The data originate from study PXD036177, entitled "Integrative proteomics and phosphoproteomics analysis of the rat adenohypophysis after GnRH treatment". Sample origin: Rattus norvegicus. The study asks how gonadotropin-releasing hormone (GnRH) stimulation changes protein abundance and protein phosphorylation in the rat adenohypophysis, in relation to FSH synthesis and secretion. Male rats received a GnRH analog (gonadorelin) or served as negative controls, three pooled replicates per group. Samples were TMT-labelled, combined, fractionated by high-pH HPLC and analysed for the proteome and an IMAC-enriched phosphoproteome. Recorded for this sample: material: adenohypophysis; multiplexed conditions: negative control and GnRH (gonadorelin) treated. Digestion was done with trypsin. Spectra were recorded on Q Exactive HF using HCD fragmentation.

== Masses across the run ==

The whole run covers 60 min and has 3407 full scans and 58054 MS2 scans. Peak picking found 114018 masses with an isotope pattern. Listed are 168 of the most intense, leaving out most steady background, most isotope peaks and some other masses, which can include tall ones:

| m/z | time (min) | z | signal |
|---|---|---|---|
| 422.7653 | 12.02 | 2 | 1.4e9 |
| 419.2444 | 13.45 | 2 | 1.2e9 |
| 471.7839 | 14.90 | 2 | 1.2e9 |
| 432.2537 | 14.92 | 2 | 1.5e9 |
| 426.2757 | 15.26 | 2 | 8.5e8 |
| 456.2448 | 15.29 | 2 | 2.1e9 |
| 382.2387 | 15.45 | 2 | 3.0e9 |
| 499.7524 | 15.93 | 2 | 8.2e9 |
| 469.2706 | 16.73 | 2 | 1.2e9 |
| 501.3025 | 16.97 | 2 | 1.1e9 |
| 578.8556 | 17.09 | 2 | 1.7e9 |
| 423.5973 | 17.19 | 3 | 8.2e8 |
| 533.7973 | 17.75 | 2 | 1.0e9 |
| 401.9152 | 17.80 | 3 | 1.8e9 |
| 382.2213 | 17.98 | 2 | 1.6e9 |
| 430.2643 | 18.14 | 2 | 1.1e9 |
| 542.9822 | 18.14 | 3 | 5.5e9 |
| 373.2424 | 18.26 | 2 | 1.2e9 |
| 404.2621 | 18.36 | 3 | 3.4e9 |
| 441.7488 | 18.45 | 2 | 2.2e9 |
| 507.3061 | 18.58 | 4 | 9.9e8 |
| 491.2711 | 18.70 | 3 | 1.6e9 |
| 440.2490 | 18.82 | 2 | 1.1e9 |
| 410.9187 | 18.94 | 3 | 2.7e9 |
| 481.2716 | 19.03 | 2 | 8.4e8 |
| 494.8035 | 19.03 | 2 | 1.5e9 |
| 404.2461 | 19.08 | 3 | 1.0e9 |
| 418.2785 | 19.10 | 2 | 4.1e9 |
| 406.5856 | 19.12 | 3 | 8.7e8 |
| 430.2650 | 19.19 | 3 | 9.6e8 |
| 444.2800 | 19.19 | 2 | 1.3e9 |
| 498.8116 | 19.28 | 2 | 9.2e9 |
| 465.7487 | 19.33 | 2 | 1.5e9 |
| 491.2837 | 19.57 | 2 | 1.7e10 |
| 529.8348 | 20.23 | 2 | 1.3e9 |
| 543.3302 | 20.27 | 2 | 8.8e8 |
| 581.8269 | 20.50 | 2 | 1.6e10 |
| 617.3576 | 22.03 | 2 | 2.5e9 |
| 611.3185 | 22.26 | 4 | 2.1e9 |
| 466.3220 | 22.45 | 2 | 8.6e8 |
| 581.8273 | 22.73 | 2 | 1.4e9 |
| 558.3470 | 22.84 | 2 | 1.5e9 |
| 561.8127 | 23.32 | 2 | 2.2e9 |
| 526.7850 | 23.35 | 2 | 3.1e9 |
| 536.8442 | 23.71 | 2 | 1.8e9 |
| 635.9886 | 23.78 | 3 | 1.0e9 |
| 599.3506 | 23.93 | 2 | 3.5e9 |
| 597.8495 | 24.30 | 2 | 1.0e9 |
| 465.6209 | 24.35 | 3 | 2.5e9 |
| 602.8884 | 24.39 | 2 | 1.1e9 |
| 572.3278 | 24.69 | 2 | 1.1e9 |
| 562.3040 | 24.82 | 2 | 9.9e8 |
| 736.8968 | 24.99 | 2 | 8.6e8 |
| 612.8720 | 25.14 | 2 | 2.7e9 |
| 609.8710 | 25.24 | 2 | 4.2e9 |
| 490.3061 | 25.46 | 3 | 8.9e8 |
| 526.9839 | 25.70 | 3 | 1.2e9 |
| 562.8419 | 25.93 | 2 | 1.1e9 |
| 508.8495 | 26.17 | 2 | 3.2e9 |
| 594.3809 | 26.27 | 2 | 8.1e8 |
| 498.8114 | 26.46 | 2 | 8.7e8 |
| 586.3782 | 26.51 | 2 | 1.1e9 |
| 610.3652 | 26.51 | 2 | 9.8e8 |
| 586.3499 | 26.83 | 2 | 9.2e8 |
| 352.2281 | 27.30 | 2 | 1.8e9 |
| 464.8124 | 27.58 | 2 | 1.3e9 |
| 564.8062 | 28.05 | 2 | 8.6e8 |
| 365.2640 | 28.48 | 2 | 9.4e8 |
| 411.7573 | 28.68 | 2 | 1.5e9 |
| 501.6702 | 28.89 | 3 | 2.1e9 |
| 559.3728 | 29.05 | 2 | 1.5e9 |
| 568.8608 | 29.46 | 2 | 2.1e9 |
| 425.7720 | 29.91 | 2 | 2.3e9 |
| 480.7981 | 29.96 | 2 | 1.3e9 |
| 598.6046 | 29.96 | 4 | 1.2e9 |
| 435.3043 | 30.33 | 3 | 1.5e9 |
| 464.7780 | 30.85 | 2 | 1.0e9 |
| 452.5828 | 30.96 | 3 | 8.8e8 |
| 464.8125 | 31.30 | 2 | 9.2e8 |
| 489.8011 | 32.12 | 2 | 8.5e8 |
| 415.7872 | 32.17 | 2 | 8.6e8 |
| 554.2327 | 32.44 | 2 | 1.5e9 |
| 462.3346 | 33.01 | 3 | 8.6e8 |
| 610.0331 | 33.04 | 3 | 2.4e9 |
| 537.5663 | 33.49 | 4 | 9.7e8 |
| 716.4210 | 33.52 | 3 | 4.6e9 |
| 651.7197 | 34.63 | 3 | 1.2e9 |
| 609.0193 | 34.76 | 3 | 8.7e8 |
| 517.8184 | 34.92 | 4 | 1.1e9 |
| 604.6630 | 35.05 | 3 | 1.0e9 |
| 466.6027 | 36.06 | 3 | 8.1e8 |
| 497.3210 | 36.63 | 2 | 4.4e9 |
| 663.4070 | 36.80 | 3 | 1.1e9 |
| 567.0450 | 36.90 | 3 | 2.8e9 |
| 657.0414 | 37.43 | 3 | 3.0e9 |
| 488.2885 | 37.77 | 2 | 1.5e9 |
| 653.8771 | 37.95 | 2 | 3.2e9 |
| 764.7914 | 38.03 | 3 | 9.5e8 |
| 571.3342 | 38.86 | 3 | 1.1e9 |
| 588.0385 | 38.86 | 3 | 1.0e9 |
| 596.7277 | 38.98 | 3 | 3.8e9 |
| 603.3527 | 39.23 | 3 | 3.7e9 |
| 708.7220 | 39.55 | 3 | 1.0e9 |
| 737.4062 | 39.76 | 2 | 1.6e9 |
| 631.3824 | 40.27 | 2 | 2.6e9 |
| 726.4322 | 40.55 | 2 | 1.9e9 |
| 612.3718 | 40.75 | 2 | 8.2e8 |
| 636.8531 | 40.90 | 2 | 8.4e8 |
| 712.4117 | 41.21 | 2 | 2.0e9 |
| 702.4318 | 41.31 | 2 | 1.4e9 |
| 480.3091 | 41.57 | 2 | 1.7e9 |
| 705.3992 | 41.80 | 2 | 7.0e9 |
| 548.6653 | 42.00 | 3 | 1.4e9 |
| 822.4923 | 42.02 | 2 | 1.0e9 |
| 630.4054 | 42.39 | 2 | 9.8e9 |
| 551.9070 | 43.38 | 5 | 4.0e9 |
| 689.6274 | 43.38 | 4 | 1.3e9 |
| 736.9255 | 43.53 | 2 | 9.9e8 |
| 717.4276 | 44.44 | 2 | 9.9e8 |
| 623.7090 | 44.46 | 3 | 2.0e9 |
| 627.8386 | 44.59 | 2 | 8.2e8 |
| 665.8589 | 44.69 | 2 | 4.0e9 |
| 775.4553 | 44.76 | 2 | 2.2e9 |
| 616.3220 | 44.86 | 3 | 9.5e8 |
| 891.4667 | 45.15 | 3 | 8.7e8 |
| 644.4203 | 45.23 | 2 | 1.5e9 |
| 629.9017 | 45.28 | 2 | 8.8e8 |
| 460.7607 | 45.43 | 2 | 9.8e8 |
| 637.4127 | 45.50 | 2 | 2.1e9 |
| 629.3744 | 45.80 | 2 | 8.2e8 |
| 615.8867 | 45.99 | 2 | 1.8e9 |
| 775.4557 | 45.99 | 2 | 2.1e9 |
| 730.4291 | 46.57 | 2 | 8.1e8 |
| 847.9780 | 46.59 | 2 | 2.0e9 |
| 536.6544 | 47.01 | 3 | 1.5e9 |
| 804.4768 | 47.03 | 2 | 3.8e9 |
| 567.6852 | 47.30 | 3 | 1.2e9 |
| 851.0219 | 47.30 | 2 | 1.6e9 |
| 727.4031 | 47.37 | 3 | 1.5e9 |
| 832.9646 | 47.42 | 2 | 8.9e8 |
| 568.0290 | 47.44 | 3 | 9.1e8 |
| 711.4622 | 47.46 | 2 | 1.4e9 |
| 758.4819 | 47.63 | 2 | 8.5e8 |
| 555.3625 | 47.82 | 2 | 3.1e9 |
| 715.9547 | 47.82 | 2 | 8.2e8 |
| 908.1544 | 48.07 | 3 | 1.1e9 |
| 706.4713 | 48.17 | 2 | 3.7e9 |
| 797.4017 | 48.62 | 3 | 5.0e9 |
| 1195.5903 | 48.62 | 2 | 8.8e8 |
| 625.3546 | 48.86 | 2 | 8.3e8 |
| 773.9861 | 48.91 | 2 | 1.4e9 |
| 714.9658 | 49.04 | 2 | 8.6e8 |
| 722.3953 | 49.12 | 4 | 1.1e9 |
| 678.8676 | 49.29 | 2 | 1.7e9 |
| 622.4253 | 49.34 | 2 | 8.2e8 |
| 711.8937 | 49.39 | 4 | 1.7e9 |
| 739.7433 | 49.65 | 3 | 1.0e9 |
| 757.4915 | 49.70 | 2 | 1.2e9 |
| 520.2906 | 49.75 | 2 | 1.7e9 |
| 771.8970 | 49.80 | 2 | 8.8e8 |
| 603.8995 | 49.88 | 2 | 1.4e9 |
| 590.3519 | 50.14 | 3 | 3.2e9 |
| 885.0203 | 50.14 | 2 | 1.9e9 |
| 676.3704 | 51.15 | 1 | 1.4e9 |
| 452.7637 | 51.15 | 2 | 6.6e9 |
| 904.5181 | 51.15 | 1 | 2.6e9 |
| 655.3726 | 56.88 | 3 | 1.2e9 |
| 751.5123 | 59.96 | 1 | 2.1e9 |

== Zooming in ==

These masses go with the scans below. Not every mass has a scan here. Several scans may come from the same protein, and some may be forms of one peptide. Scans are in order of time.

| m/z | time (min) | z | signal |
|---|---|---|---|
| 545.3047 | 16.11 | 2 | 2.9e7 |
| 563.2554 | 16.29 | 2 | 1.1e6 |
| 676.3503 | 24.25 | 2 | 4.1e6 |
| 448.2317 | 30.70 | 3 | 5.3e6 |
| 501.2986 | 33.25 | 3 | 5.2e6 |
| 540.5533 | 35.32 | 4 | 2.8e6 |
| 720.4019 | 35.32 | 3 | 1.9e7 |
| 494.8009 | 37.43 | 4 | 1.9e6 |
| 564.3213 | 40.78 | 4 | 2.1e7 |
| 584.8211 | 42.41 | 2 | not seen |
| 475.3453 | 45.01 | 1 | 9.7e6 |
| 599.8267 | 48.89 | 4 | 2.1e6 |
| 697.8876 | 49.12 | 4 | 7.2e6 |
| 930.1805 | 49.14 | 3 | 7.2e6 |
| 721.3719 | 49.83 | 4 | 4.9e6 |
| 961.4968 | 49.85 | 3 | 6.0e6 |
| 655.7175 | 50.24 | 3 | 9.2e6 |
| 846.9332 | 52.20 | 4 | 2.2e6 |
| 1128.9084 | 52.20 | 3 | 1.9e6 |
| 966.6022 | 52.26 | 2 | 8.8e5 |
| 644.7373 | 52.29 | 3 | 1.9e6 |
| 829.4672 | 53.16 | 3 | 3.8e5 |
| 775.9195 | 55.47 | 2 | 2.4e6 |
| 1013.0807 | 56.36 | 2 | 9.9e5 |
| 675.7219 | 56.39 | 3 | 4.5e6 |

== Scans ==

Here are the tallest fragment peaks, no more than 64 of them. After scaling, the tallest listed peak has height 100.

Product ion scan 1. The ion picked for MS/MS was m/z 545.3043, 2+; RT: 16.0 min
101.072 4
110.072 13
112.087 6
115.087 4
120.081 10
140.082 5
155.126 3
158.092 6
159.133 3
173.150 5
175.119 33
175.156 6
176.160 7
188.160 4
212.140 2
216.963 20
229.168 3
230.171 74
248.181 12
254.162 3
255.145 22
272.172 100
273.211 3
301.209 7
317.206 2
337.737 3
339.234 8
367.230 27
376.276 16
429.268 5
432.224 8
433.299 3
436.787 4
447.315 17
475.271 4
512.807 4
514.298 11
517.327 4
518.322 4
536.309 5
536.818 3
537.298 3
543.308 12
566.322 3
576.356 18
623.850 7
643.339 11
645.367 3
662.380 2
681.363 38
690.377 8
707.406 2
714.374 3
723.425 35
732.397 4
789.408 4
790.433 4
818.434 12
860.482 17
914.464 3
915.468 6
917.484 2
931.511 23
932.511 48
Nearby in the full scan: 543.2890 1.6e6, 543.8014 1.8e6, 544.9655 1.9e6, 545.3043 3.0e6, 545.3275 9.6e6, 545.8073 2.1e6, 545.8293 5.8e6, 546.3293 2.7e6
Likeliest peptide: [+229.1629]-AQNFQPR
Probability correct: 0.99
Alternative assignments: none in contention
Fragment assignments:
ion	m/z
y1 +R	175.119
y2 +P	272.172
y6	789.408
b1 +[+229.1629]-A	301.209
b2 +Q	429.268
b3 +N	543.308
b4 +F	690.377
b5 +Q	818.434
y1-NH3	158.092
y2-H2O	254.162
y2-NH3	255.145
a1	273.211
a4	662.380
Imm-Q	101.072
Imm-R-NH3	112.087
Imm-F	120.081
tag ion	230.171

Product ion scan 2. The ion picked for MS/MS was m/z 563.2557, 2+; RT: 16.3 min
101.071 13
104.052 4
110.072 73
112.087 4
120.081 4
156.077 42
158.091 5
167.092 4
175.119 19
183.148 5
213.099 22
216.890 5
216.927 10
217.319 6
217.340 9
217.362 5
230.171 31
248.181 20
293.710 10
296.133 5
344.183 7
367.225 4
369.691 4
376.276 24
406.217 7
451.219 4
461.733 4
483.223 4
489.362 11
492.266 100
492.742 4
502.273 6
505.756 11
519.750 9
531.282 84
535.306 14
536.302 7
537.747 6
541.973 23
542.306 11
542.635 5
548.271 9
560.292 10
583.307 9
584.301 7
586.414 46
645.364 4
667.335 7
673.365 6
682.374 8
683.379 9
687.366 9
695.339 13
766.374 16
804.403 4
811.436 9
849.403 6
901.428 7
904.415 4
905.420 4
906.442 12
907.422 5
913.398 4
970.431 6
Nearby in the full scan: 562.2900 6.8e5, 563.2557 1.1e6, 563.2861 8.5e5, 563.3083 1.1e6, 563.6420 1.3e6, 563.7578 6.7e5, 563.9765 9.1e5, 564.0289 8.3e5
Likeliest peptide: [+229.1629]-SC[+57.0215]AFAM[+15.9949]GH
Probability correct: 0.99
Alternative assignments: none in contention
Fragment assignments:
ion	m/z
y1 +H	156.077
y2 +G	213.099
b3 +[+229.1629]-SC[+57.0215]A	548.271
b4 +F	695.339
b5 +A	766.374
b7 +M[+15.9949]G	970.431
y3-CH4SO	296.133
Imm-M	104.052
Imm-H	110.072
Imm-F	120.081
tag ion	230.171

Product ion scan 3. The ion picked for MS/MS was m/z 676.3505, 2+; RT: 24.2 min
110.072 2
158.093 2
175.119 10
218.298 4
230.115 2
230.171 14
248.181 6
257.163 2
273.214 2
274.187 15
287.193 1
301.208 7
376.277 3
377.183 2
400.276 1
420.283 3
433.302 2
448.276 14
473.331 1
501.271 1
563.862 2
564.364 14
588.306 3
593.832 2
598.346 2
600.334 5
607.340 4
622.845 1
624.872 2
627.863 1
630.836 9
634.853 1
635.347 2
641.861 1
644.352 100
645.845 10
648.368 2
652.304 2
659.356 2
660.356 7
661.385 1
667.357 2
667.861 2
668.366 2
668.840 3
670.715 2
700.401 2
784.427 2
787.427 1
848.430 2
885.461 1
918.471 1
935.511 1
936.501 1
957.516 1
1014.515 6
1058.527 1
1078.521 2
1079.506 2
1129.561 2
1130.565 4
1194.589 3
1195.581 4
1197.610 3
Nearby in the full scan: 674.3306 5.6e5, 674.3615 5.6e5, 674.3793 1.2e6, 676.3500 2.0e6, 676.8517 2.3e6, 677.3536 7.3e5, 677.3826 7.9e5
Likeliest peptide: [+229.1629]-GM[+15.9949]MSPVTEVR
Probability correct: 0.80
Alternative assignments: [+229.1629]-GMM[+15.9949]SPVTEVR (confidence 0.05)
Fragment assignments under the best match:
ion	m/z
y1 +R	175.119
y2 +V	274.187
y6	700.401
y7 +S	787.427
y8 +M	918.471
b1 +[+229.1629]-G	287.193
b4 +M[+15.9949]MS	652.304
b6 +PV	848.430
b8 +TE	1078.521
y1-NH3	158.093
y2-NH3	257.163
b3-CH4SO	501.271
b4-CH4SO	588.306
b6-CH4SO	784.427
b8-CH4SO	1014.515
parent-CH4SO++	644.352
tag ion	230.171

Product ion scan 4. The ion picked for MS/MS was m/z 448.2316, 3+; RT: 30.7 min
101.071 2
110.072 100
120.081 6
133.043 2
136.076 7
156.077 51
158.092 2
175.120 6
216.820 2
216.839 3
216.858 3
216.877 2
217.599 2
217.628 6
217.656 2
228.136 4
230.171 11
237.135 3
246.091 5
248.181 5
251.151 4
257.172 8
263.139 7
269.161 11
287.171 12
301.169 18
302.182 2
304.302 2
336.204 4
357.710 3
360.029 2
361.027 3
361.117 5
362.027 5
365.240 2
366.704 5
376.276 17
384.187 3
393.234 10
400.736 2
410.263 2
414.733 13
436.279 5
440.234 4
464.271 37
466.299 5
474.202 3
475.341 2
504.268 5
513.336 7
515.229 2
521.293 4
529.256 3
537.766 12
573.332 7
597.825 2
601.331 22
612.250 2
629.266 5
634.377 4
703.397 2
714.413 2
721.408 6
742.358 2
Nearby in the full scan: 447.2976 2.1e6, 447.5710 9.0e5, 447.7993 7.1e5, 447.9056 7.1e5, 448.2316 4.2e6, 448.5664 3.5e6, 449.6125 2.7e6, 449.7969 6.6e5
Likeliest peptide: [+229.1629]-YAHLNMDLH
Probability correct: 0.99
Alternative assignments: none in contention
Fragment assignments:
ion	m/z
y1 +H	156.077
y2 +L	269.161
y3 +D	384.187
y4 +M	515.229
y5 +N	629.266
y6 +L	742.358
b1 +[+229.1629]-Y	393.234
b2 +A	464.271
b3 +H	601.331
b3++	301.169
b4 +L	714.413
b4++	357.710
b5++ +N	414.733
b7++ +MD	537.766
y2-H2O	251.151
y5-NH3	612.250
b7-NH3++	529.256
a1	365.240
a2	436.279
a3	573.332
int(LN)	228.136
int(NM)	246.091
int(NMD)	361.117
int(LNMD)	474.202
Imm-H	110.072
Imm-Y	136.076
tag ion	230.171

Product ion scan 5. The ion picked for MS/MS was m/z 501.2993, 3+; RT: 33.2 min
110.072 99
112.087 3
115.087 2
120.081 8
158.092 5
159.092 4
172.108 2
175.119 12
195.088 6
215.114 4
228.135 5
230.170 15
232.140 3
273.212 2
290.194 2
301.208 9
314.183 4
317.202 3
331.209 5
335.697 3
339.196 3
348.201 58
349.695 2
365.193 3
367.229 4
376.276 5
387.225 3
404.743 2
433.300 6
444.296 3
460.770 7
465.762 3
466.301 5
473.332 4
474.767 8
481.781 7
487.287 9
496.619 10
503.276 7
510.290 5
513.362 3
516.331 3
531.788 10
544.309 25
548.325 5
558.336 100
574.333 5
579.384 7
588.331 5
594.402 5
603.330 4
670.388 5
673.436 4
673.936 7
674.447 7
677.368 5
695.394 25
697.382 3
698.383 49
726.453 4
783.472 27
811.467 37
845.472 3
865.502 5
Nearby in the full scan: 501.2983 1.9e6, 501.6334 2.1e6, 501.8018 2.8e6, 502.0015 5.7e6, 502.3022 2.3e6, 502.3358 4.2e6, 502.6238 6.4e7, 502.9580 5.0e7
Likeliest peptide: [+229.1629]-HVLFVEDGK[+229.1629]
Probability correct: 0.90
Alternative assignments: none in contention
Fragment assignments:
ion	m/z
y1 +K[+229.1629]	376.276
y2 +G	433.300
y3 +D	548.325
y4 +E	677.368
b1 +[+229.1629]-H	367.229
b2 +V	466.301
b3 +L	579.384
b3++	290.194
b4 +F	726.453
y7-NH3++	510.290
Imm-H	110.072
Imm-F	120.081
tag ion	230.170

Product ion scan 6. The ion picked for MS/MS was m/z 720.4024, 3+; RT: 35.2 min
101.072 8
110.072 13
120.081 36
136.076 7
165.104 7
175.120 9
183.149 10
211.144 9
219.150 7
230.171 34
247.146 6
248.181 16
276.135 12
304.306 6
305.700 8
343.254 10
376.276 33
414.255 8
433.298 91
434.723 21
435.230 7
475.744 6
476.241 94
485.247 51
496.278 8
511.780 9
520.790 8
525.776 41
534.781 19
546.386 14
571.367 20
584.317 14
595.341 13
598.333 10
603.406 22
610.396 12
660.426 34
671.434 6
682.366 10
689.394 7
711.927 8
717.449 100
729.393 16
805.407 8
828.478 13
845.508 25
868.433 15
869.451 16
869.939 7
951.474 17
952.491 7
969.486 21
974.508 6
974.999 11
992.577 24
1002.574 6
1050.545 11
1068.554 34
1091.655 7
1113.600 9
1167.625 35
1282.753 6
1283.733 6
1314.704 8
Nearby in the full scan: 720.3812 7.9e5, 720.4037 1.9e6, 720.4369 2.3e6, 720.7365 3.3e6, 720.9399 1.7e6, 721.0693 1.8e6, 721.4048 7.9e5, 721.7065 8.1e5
Likeliest peptide: [+229.1629]-HEVSGETVVFQGGGLGK[+229.1629]
Probability correct: 0.99
Alternative assignments: none in contention
Fragment assignments:
ion	m/z
y1 +K[+229.1629]	376.276
y2 +G	433.298
y3 +L	546.386
y4 +G	603.406
y5 +G	660.426
y6 +G	717.449
y7 +Q	845.508
y8 +F	992.577
y9 +V	1091.655
b2 +[+229.1629]-HE	496.278
b3 +V	595.341
b6 +SGE	868.433
b6++	434.723
b7 +T	969.486
b7++	485.247
b8 +V	1068.554
b8++	534.781
b9 +V	1167.625
b9++	584.317
b10 +F	1314.704
y7-NH3	828.478
b7-H2O	951.474
b7-H2O++	476.241
b8-H2O	1050.545
b8-H2O++	525.776
int(VF-CO)	219.150
int(VF)	247.146
int(FQ)	276.135
Imm-Q	101.072
Imm-H	110.072
Imm-F	120.081
tag ion	230.171

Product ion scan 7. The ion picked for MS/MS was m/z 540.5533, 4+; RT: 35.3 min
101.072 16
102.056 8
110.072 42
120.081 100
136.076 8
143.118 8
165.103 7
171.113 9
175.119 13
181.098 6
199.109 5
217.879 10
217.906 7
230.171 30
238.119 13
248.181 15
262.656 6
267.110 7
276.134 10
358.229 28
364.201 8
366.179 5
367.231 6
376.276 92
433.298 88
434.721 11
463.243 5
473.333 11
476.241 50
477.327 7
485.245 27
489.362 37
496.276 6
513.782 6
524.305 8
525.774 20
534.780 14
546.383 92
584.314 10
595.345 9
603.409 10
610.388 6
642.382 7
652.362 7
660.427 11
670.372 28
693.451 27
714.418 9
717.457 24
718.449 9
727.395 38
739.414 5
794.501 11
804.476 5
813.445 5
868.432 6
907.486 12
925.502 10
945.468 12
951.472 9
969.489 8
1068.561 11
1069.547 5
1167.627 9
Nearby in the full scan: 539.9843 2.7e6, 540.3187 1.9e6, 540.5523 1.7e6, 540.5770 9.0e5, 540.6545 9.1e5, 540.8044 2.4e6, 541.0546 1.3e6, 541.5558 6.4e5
The same neutral mass as scan 6, in a different charge state and at about the same time. Recurring here: scan 6's b9, b9++, y1, y2, y3, y4, y5 and y6.
Likeliest peptide: [+229.1629]-HEVSGETVVFQGGGLGK[+229.1629]
Probability correct: 0.99
Alternative assignments: none in contention
Fragment assignments:
ion	m/z
y1 +K[+229.1629]	376.276
y2 +G	433.298
y3 +L	546.383
y4 +G	603.409
y5 +G	660.427
y6 +G	717.457
y13++	739.414
b1 +[+229.1629]-H	367.231
b2 +E	496.276
b3 +V	595.345
b6 +SGE	868.432
b6++	434.721
b7 +T	969.489
b7++	485.245
b8 +V	1068.561
b8++	534.780
b9 +V	1167.627
b9++	584.314
b7-H2O	951.472
b7-H2O++	476.241
b8-H2O++	525.774
int(GL-CO)	143.118
int(GL)	171.113
int(FQ)	276.134
Imm-Q	101.072
Imm-E	102.056
Imm-H	110.072
Imm-F	120.081
tag ion	230.171

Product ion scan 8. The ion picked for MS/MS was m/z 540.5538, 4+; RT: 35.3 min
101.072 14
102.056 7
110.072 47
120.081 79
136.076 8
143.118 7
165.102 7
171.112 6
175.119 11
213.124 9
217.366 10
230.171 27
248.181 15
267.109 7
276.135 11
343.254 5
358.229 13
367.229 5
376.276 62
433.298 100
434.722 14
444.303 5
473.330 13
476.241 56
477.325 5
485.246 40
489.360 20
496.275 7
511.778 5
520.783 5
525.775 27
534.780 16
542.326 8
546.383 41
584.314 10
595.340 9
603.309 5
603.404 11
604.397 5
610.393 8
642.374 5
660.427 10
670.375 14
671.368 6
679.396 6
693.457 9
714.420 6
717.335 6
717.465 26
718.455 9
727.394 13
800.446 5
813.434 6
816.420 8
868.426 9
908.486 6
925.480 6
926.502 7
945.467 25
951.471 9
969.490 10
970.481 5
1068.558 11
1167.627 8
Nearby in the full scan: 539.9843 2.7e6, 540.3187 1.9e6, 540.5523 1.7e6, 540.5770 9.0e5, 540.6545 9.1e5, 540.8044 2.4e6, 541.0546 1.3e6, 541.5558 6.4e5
The same neutral mass as scan 6, in a different charge state and at about the same time. The peaks in common include scan 6's b8++, b9, b9++, y1, y2, y3, y4 and y5.
Likeliest peptide: [+229.1629]-HEVSGETVVFQGGGLGK[+229.1629]
Probability correct: 0.99
Alternative assignments: none in contention
Fragment assignments:
ion	m/z
y1 +K[+229.1629]	376.276
y2 +G	433.298
y3 +L	546.383
y4 +G	603.404
y5 +G	660.427
b1 +[+229.1629]-H	367.229
b2 +E	496.275
b3 +V	595.340
b6++ +SGE	434.722
b7 +T	969.490
b7++	485.246
b8 +V	1068.558
b8++	534.780
b9 +V	1167.627
b9++	584.314
b7-H2O	951.471
b7-H2O++	476.241
b8-H2O++	525.775
int(GL-CO)	143.118
int(GL)	171.112
int(FQ)	276.135
Imm-Q	101.072
Imm-E	102.056
Imm-H	110.072
Imm-F	120.081
tag ion	230.171

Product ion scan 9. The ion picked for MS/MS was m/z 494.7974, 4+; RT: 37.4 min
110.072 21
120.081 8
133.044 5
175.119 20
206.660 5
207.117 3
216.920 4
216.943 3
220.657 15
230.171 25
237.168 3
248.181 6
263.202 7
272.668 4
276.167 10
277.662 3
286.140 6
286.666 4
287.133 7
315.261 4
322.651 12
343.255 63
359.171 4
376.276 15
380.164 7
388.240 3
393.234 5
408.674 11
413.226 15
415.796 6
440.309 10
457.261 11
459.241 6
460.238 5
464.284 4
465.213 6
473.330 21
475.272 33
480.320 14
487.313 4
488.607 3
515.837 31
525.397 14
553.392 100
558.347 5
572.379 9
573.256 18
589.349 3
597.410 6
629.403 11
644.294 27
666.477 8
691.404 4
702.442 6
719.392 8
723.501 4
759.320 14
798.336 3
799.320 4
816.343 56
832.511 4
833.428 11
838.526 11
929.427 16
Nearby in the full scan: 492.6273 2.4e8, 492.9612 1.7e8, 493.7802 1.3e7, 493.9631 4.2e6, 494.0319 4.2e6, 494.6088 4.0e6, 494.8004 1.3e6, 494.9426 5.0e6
Likeliest peptide: [+229.1629]-SASPFNLAEK[+229.1629]PK[+229.1629]
Probability correct: 0.90
Alternative assignments: none in contention
Fragment assignments:
ion	m/z
y1 +K[+229.1629]	376.276
y2 +P	473.330
y2++	237.168
y3++ +K[+229.1629]	415.796
y4++ +E	480.320
y5++ +A	515.837
y6++ +L	572.379
y7++ +N	629.403
b2 +[+229.1629]-SA	388.240
b3 +S	475.272
b5 +PF	719.392
b3-H2O	457.261
int(PFN)	359.171
int(AEK[+229.1629])	558.347
Imm-F	120.081
tag ion	230.171

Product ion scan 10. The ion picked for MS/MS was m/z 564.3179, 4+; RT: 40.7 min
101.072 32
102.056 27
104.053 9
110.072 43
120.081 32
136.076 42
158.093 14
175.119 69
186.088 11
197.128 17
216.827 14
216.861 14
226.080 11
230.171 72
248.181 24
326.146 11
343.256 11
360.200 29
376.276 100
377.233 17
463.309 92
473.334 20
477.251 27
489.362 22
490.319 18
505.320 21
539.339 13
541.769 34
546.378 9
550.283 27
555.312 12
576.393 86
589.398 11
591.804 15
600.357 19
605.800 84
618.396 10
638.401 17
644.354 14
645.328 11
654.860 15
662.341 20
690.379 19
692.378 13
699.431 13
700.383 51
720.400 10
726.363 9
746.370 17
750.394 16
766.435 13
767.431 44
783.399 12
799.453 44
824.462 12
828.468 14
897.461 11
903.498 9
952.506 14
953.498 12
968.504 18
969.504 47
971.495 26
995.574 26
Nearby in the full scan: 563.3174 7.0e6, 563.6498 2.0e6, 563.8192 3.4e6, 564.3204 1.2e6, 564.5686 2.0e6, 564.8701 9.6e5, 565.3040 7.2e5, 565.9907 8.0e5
Likeliest peptide: [+229.1629]-LGHAETDEQLQNIISK[+229.1629]
Probability correct: 0.99
Alternative assignments: none in contention
Fragment assignments:
ion	m/z
y1 +K[+229.1629]	376.276
y2 +S	463.309
y3 +I	576.393
b1 +[+229.1629]-L	343.256
b7	953.498
b7++	477.251
b8++ +E	541.769
b9++ +Q	605.800
b10++ +L	662.341
b11++ +Q	726.363
b12++ +N	783.399
y10-NH3++	700.383
b5-H2O++	360.200
Imm-Q	101.072
Imm-E	102.056
Imm-H	110.072
tag ion	230.171

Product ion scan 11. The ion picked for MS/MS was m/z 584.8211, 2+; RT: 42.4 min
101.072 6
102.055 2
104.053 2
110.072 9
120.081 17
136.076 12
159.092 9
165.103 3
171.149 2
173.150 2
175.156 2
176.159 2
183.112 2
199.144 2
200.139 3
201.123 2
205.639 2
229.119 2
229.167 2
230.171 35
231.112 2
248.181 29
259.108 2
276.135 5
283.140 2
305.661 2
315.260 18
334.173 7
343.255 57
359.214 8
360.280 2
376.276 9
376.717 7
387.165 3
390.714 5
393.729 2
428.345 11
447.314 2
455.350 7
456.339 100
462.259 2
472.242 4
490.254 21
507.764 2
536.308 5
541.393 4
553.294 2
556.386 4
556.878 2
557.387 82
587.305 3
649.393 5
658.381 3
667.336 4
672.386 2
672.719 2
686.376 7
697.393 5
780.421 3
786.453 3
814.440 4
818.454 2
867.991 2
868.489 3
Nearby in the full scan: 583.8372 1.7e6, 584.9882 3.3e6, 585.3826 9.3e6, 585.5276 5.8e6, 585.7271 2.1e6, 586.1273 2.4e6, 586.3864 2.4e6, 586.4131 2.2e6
Likeliest peptide: unassigned

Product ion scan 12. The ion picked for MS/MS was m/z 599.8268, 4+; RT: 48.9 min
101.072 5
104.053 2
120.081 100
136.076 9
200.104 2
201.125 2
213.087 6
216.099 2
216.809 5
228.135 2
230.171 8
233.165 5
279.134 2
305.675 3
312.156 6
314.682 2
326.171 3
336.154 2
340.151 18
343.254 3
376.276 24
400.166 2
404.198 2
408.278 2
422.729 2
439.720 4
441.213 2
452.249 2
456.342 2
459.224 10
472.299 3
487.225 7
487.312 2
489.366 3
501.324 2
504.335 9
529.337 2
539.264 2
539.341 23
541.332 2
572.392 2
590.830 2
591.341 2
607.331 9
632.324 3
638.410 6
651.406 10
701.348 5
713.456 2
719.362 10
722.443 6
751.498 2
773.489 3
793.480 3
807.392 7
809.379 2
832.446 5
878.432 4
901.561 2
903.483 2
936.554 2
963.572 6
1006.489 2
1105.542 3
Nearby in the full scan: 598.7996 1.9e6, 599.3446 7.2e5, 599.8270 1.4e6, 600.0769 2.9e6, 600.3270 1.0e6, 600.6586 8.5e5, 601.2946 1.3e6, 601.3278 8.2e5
Likeliest peptide: [+229.1629]-ELC[+57.0215]SLASDLSQPDLVYK[+229.1629]
Probability correct: 0.99
Alternative assignments: none in contention
Fragment assignments:
ion	m/z
y1 +K[+229.1629]	376.276
y2 +Y	539.341
y3 +V	638.410
y4 +L	751.498
y6 +PD	963.572
b2 +[+229.1629]-EL	472.299
b3 +C[+57.0215]	632.324
b4 +S	719.362
b5 +L	832.446
b6 +A	903.483
b8 +SD	1105.542
b4-H2O	701.348
int(PDL)	326.171
Imm-Q	101.072
Imm-Y	136.076
tag ion	230.171

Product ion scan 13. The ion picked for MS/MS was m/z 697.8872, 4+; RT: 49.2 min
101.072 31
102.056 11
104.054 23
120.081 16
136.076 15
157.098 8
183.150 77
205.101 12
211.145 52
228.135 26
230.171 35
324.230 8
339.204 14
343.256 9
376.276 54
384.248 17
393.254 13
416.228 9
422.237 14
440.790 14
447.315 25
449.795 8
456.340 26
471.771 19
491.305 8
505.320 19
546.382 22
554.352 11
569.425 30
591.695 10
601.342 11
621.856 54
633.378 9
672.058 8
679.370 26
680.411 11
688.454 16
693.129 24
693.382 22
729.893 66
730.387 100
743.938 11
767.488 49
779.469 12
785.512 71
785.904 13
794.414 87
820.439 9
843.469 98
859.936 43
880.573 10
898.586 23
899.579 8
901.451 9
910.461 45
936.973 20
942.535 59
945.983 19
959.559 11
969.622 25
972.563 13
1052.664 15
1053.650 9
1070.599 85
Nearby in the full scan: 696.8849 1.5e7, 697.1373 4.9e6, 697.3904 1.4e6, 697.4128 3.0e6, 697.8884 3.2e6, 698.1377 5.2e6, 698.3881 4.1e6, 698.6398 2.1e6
Likeliest peptide: [+229.1629]-LLIESLATMETDNRPELQEK[+229.1629]
Probability correct: 0.99
Alternative assignments: none in contention
Fragment assignments:
ion	m/z
y1 +K[+229.1629]	376.276
y2 +E	505.320
y3 +Q	633.378
y6 +PEL	972.563
y8++ +NR	621.856
y9++ +D	679.370
y10++ +T	729.893
y11++ +E	794.414
y12++ +M	859.936
y13++ +T	910.461
y14++ +A	945.983
b1 +[+229.1629]-L	343.256
b2 +L	456.340
b3 +I	569.425
b6 +ESL	898.586
b7 +A	969.622
y11-NH3++	785.904
y13-H2O++	901.451
y14-H2O++	936.973
b5-H2O	767.488
b6-H2O	880.573
b8-H2O	1052.664
parent-H2O++++	693.382
Imm-Q	101.072
Imm-E	102.056
Imm-M	104.054
tag ion	230.171

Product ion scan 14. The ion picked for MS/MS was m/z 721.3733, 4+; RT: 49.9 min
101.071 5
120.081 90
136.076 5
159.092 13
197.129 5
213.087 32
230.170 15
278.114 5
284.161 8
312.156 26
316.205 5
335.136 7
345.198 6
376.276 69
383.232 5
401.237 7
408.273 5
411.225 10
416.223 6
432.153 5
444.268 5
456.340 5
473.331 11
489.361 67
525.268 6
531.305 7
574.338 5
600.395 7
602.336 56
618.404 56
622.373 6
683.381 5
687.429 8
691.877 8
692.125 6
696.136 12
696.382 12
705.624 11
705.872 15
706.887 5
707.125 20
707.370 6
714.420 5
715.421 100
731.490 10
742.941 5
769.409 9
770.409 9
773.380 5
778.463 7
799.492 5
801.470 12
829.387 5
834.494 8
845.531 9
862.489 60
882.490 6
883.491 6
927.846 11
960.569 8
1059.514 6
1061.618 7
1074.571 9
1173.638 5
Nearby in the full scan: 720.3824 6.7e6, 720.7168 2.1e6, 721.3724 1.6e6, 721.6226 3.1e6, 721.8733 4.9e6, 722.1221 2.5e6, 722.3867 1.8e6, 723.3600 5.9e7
Likeliest peptide: [+229.1629]-DVSALFPDVVNC[+57.0215]M[+15.9949]QTDNLELK[+229.1629]
Probability correct: 0.99
Alternative assignments: none in contention
Fragment assignments:
ion	m/z
y1 +K[+229.1629]	376.276
y2 +L	489.361
y3 +E	618.404
y4 +L	731.490
y5 +N	845.531
b1 +[+229.1629]-D	345.198
b2 +V	444.268
b4 +SA	602.336
b5 +L	715.421
b6 +F	862.489
b8 +PD	1074.571
b9 +V	1173.638
y3-H2O	600.395
a4	574.338
a5	687.429
a6	834.494
int(PD)	213.087
int(PDV)	312.156
int(PDVV)	411.225
int(PDVVN)	525.268
Imm-Q	101.071
Imm-F	120.081
tag ion	230.170

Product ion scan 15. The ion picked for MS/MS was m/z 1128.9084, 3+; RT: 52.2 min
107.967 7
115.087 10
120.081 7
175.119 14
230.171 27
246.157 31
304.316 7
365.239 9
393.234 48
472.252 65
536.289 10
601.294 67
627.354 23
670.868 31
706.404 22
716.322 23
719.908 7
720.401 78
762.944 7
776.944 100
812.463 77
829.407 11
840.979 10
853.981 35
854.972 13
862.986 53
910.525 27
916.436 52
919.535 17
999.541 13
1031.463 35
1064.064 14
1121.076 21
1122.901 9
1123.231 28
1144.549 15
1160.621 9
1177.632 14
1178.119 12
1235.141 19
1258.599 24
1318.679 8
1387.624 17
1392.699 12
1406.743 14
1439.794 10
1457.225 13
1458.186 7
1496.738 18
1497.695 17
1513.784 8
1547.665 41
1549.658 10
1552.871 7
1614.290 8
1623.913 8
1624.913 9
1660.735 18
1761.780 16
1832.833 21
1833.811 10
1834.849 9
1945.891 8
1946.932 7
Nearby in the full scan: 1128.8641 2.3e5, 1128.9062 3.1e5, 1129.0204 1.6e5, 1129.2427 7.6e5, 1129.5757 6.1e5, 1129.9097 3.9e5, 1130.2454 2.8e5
Likeliest peptide: [+229.1629]-YPNK[+229.1629]YESVIATLC[+57.0215]ENLDSLDEPEAR
Probability correct: 0.99
Alternative assignments: none in contention
Fragment assignments:
ion	m/z
y1 +R	175.119
y2 +A	246.157
y4 +PE	472.252
y5 +E	601.294
y6 +D	716.322
y7 +L	829.407
y8 +S	916.436
y9 +D	1031.463
y10 +L	1144.549
y11 +N	1258.599
y12 +E	1387.624
y13 +C[+57.0215]	1547.665
y14 +L	1660.735
y15 +T	1761.780
y16 +A	1832.833
y24++	1496.738
b1 +[+229.1629]-Y	393.234
b6++	627.354
b7++ +S	670.868
b8 +V	1439.794
b8++	720.401
b9 +I	1552.871
b9++	776.944
b10 +A	1623.913
b10++	812.463
b11++ +T	862.986
b12++ +L	919.535
b13++ +C[+57.0215]	999.541
b14++ +E	1064.064
b15++ +N	1121.076
b16++ +L	1177.632
b17++ +D	1235.141
b20++ +SLD	1392.699
b21++ +E	1457.225
b11-H2O++	853.981
b12-H2O++	910.525
a1	365.239
parent-H2O+++	1122.901
parent-NH3+++	1123.231
tag ion	230.171
b10 isotope	1624.913

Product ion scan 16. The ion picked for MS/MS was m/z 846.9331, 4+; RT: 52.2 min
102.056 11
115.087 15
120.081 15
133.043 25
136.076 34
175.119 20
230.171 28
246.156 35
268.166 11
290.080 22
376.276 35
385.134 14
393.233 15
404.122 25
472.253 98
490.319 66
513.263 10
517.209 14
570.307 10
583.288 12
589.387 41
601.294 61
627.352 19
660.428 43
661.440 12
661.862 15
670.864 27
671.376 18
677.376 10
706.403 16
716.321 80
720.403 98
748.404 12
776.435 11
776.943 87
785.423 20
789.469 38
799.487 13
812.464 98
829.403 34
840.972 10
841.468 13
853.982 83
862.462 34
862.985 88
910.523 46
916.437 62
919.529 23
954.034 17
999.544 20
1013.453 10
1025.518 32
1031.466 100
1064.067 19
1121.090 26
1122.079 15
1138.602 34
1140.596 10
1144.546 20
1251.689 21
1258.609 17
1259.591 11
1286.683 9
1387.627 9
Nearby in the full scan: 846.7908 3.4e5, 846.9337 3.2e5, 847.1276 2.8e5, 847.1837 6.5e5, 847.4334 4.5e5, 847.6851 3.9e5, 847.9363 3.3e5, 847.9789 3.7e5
The same neutral mass as scan 15, at another charge and at about the same time. Shared peaks include that scan's y4, y5, y6, y7, y8, y9, y10 and y12.
Likeliest peptide: [+229.1629]-YPNK[+229.1629]YESVIATLC[+57.0215]ENLDSLDEPEAR
Probability correct: 0.99
Alternative assignments: none in contention
Fragment assignments:
ion	m/z
y1 +R	175.119
y2 +A	246.156
y4 +PE	472.253
y5 +E	601.294
y6 +D	716.321
y7 +L	829.403
y8 +S	916.437
y9 +D	1031.466
y10 +L	1144.546
y12 +EN	1387.627
b1 +[+229.1629]-Y	393.233
b6++	627.352
b7++ +S	670.864
b8++ +V	720.403
b9++ +I	776.943
b10++ +A	812.464
b11++ +T	862.985
b12++ +L	919.529
b13++ +C[+57.0215]	999.544
b14++ +E	1064.067
b15++ +N	1121.090
y5-H2O	583.288
y9-H2O	1013.453
b7-H2O++	661.862
b11-H2O++	853.982
b12-H2O++	910.523
int(C[+57.0215]E)	290.080
int(C[+57.0215]EN)	404.122
int(LC[+57.0215]EN)	517.209
Imm-E	102.056
Imm-C(cam)	133.043
Imm-Y	136.076
tag ion	230.171

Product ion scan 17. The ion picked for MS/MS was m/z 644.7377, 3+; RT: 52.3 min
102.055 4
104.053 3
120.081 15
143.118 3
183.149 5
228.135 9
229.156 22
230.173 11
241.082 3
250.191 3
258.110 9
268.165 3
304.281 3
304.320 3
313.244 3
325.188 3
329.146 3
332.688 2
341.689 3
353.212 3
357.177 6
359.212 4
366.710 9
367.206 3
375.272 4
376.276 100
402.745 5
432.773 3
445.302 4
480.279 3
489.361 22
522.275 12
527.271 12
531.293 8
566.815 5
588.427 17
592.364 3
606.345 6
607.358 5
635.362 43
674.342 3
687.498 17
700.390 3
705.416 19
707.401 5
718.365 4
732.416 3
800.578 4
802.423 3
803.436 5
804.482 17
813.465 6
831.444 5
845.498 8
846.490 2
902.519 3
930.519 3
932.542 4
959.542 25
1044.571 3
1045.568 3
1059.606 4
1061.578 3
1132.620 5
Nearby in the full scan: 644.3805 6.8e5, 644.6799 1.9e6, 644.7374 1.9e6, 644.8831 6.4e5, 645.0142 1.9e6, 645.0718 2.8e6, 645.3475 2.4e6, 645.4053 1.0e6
Likeliest peptide: [+229.1629]-VNYVVQEAIVVIK[+229.1629]
Probability correct: 0.99
Alternative assignments: none in contention
Fragment assignments:
ion	m/z
y1 +K[+229.1629]	376.276
y2 +I	489.361
y3 +V	588.427
y4 +V	687.498
y5 +I	800.578
b3 +[+229.1629]-VNY	606.345
b4 +V	705.416
b5 +V	804.482
b6 +Q	932.542
b7 +E	1061.578
b8 +A	1132.620
int(VQ)	228.135
int(QE)	258.110
int(QEA)	329.146
int(VQE)	357.177
Imm-E	102.055

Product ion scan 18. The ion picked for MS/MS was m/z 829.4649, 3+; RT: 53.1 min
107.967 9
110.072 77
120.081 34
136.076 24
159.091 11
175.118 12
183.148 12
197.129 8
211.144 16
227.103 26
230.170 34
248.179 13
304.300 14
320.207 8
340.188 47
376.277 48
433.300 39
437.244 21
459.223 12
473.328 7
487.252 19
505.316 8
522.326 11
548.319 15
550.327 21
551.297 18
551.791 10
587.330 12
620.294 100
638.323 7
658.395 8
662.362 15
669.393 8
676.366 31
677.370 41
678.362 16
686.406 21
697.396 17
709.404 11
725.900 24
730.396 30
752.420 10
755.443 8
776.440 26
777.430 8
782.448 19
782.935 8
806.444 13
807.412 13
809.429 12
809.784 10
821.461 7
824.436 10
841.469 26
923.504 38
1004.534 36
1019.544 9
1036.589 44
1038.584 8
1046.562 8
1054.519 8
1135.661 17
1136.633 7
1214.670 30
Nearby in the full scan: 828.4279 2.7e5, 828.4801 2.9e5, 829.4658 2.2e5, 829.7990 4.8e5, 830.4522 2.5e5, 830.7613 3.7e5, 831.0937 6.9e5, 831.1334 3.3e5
Compared with scan 5, this peptide measures about 984.50 Da heavier. The peaks in common include scan 5's y1, y2, y3 and y4. Moved by the same mass, divided by the ion's charge: scan 5's b3++ to 782.448 (b11++ here).
Likeliest peptide: [+229.1629]-YFSTLYPLHVLFVEDGK[+229.1629]
Probability correct: 0.99
Alternative assignments: none in contention
Fragment assignments:
ion	m/z
y1 +K[+229.1629]	376.277
y2 +G	433.300
y3 +D	548.319
y4 +E	677.370
y5 +V	776.440
y6 +F	923.504
y7 +L	1036.589
y8 +V	1135.661
b5	841.469
b6 +Y	1004.534
b8 +PL	1214.670
b9++ +H	676.366
b10++ +V	725.900
b11++ +L	782.448
y16-H2O++	1038.584
int(PL-CO)	183.148
int(PL)	211.144
Imm-H	110.072
Imm-F	120.081
Imm-Y	136.076
tag ion	230.170

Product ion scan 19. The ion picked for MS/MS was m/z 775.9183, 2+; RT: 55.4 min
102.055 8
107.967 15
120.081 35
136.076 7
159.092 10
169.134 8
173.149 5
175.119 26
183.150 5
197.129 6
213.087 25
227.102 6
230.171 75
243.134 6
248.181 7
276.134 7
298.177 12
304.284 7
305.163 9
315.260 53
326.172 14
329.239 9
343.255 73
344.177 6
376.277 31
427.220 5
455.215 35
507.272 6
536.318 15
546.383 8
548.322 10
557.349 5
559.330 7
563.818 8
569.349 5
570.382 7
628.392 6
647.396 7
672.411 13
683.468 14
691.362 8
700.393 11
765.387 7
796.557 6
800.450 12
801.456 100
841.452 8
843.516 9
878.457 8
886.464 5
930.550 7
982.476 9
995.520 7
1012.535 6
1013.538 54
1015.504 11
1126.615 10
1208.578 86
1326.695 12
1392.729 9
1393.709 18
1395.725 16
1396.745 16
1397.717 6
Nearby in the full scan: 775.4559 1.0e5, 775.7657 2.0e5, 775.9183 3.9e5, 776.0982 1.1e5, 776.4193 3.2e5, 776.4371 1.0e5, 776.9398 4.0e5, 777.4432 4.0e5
Likeliest peptide: [+229.1629]-LPEMWETLFR
Probability correct: 0.99
Alternative assignments: none in contention
Fragment assignments:
ion	m/z
y1 +R	175.119
y4 +TLF	536.318
y7 +MWE	982.476
y9 +PE	1208.578
b1 +[+229.1629]-L	343.255
b3 +PE	569.349
b4 +M	700.393
b5 +W	886.464
b6 +E	1015.504
y2-NH3	305.163
a1	315.260
Imm-E	102.055
Imm-F	120.081
Imm-W	159.092
tag ion	230.171

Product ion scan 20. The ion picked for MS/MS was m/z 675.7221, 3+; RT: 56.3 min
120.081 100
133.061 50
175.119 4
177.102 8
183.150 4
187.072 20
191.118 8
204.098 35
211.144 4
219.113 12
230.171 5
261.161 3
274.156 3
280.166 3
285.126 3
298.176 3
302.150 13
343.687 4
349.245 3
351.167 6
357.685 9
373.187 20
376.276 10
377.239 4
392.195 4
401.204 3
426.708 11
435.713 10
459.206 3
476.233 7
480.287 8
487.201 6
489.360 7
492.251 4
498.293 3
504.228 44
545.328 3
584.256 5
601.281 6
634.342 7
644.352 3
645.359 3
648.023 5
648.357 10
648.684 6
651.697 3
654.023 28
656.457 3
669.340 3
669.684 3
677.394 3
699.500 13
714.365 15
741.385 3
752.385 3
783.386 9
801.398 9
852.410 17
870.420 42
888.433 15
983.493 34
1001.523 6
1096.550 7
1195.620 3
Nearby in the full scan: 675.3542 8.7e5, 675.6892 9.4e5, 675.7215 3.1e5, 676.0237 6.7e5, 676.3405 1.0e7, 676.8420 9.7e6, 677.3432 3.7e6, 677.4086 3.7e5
Likeliest peptide: [+229.1629]-FQEFSDIVMPLIK[+229.1629]
Probability correct: 0.98
Alternative assignments: none in contention
Fragment assignments:
ion	m/z
y1 +K[+229.1629]	376.276
y2 +I	489.360
y4 +PL	699.500
b1 +[+229.1629]-F	377.239
b3 +QE	634.342
b7	1096.550
b8 +V	1195.620
a1	349.245
Imm-F	120.081
tag ion	230.171

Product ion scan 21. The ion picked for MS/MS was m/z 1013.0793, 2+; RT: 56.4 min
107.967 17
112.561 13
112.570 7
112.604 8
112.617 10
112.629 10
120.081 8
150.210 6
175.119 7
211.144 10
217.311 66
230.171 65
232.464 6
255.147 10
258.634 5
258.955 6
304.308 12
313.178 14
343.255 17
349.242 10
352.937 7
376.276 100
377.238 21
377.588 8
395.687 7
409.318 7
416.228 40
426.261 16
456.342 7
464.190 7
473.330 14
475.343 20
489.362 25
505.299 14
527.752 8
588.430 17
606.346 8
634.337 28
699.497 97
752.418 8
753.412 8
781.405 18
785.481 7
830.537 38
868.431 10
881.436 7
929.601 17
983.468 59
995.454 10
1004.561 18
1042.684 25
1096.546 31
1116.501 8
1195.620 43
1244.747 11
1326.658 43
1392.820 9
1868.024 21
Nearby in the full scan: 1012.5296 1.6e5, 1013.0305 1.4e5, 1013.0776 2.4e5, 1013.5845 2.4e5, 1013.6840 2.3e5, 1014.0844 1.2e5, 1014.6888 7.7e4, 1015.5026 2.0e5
Same neutral mass as scan 20, at another charge and at about the same time. Recurring here: scan 20's b1, b3, b7, b8, y1, y2 and y4.
Likeliest peptide: [+229.1629]-FQEFSDIVMPLIK[+229.1629]
Probability correct: 0.99
Alternative assignments: none in contention
Fragment assignments:
ion	m/z
y1 +K[+229.1629]	376.276
y2 +I	489.362
y4 +PL	699.497
y5 +M	830.537
y6 +V	929.601
y7 +I	1042.684
y9 +SD	1244.747
b1 +[+229.1629]-F	377.238
b2 +Q	505.299
b3 +E	634.337
b4 +F	781.405
b5 +S	868.431
b6 +D	983.468
b7 +I	1096.546
b8 +V	1195.620
b9 +M	1326.658
y11-NH3++	752.418
a1	349.242
a3	606.346
a4	753.412
parent-NH3++	1004.561
int(PL)	211.144
Imm-F	120.081
tag ion	230.171

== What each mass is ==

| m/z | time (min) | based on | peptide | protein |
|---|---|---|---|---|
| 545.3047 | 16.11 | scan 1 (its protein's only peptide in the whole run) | [+229.1629]-AQNFQPR | Ogfr (rests on one peptide) |
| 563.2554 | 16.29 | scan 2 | [+229.1629]-SC[+57.0215]AFAM[+15.9949]GH | Ecpas |
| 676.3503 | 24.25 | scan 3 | [+229.1629]-GM[+15.9949]MSPVTEVR (site uncertain) | Ecpas |
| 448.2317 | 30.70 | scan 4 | [+229.1629]-YAHLNMDLH | Khdrbs1 |
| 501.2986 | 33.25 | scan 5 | [+229.1629]-HVLFVEDGK[+229.1629] | Ap1b1 |
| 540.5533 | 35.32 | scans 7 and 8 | [+229.1629]-HEVSGETVVFQGGGLGK[+229.1629] | Ecpas |
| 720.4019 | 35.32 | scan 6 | [+229.1629]-HEVSGETVVFQGGGLGK[+229.1629] | Ecpas |
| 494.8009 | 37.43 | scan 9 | [+229.1629]-SASPFNLAEK[+229.1629]PK[+229.1629] | Ecpas |
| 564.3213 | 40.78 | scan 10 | [+229.1629]-LGHAETDEQLQNIISK[+229.1629] | Ecpas |
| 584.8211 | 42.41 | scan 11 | unknown | - |
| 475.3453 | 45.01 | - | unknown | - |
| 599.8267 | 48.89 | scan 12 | [+229.1629]-ELC[+57.0215]SLASDLSQPDLVYK[+229.1629] | Ecpas |
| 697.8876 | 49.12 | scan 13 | [+229.1629]-LLIESLATMETDNRPELQEK[+229.1629] | Ecpas |
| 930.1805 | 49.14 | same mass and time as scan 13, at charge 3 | [+229.1629]-LLIESLATMETDNRPELQEK[+229.1629] | Ecpas |
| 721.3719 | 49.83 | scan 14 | [+229.1629]-DVSALFPDVVNC[+57.0215]M[+15.9949]QTDNLELK[+229.1629] | Ap1b1 |
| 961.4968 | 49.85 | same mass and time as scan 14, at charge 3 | [+229.1629]-DVSALFPDVVNC[+57.0215]M[+15.9949]QTDNLELK[+229.1629] | Ap1b1 |
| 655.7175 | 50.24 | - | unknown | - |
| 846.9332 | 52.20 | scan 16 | [+229.1629]-YPNK[+229.1629]YESVIATLC[+57.0215]ENLDSLDEPEAR | Ap1b1 |
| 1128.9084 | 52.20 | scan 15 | [+229.1629]-YPNK[+229.1629]YESVIATLC[+57.0215]ENLDSLDEPEAR | Ap1b1 |
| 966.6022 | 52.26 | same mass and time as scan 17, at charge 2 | [+229.1629]-VNYVVQEAIVVIK[+229.1629] | Ap1b1 |
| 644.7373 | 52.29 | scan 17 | [+229.1629]-VNYVVQEAIVVIK[+229.1629] | Ap1b1 |
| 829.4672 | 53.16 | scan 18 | [+229.1629]-YFSTLYPLHVLFVEDGK[+229.1629] | Ap1b1 |
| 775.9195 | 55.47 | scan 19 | [+229.1629]-LPEMWETLFR | Ecpas |
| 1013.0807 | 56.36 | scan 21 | [+229.1629]-FQEFSDIVMPLIK[+229.1629] | Ecpas |
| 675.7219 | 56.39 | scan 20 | [+229.1629]-FQEFSDIVMPLIK[+229.1629] | Ecpas |

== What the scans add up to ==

- Scans 2, 3, 6, 7, 8, 9, 10, 12, 13, 19, 20 and 21: 9 peptides of Ecm29 proteasome adaptor and scaffold (Ecpas, A0A8I6A123). These scans cover residues 62-77, 196-207, 1079-1095, 1107-1123, 1241-1250, 1301-1310, 1458-1465, 1690-1702 and 1853-1872 of its 1884 residues.
- Scans 5, 14, 15, 16, 17 and 18: 5 peptides of AP-1 complex subunit beta-1 (Ap1b1, P52303). These scans cover residues 46-66, 403-415, 421-445 and 827-843 of its 949 residues.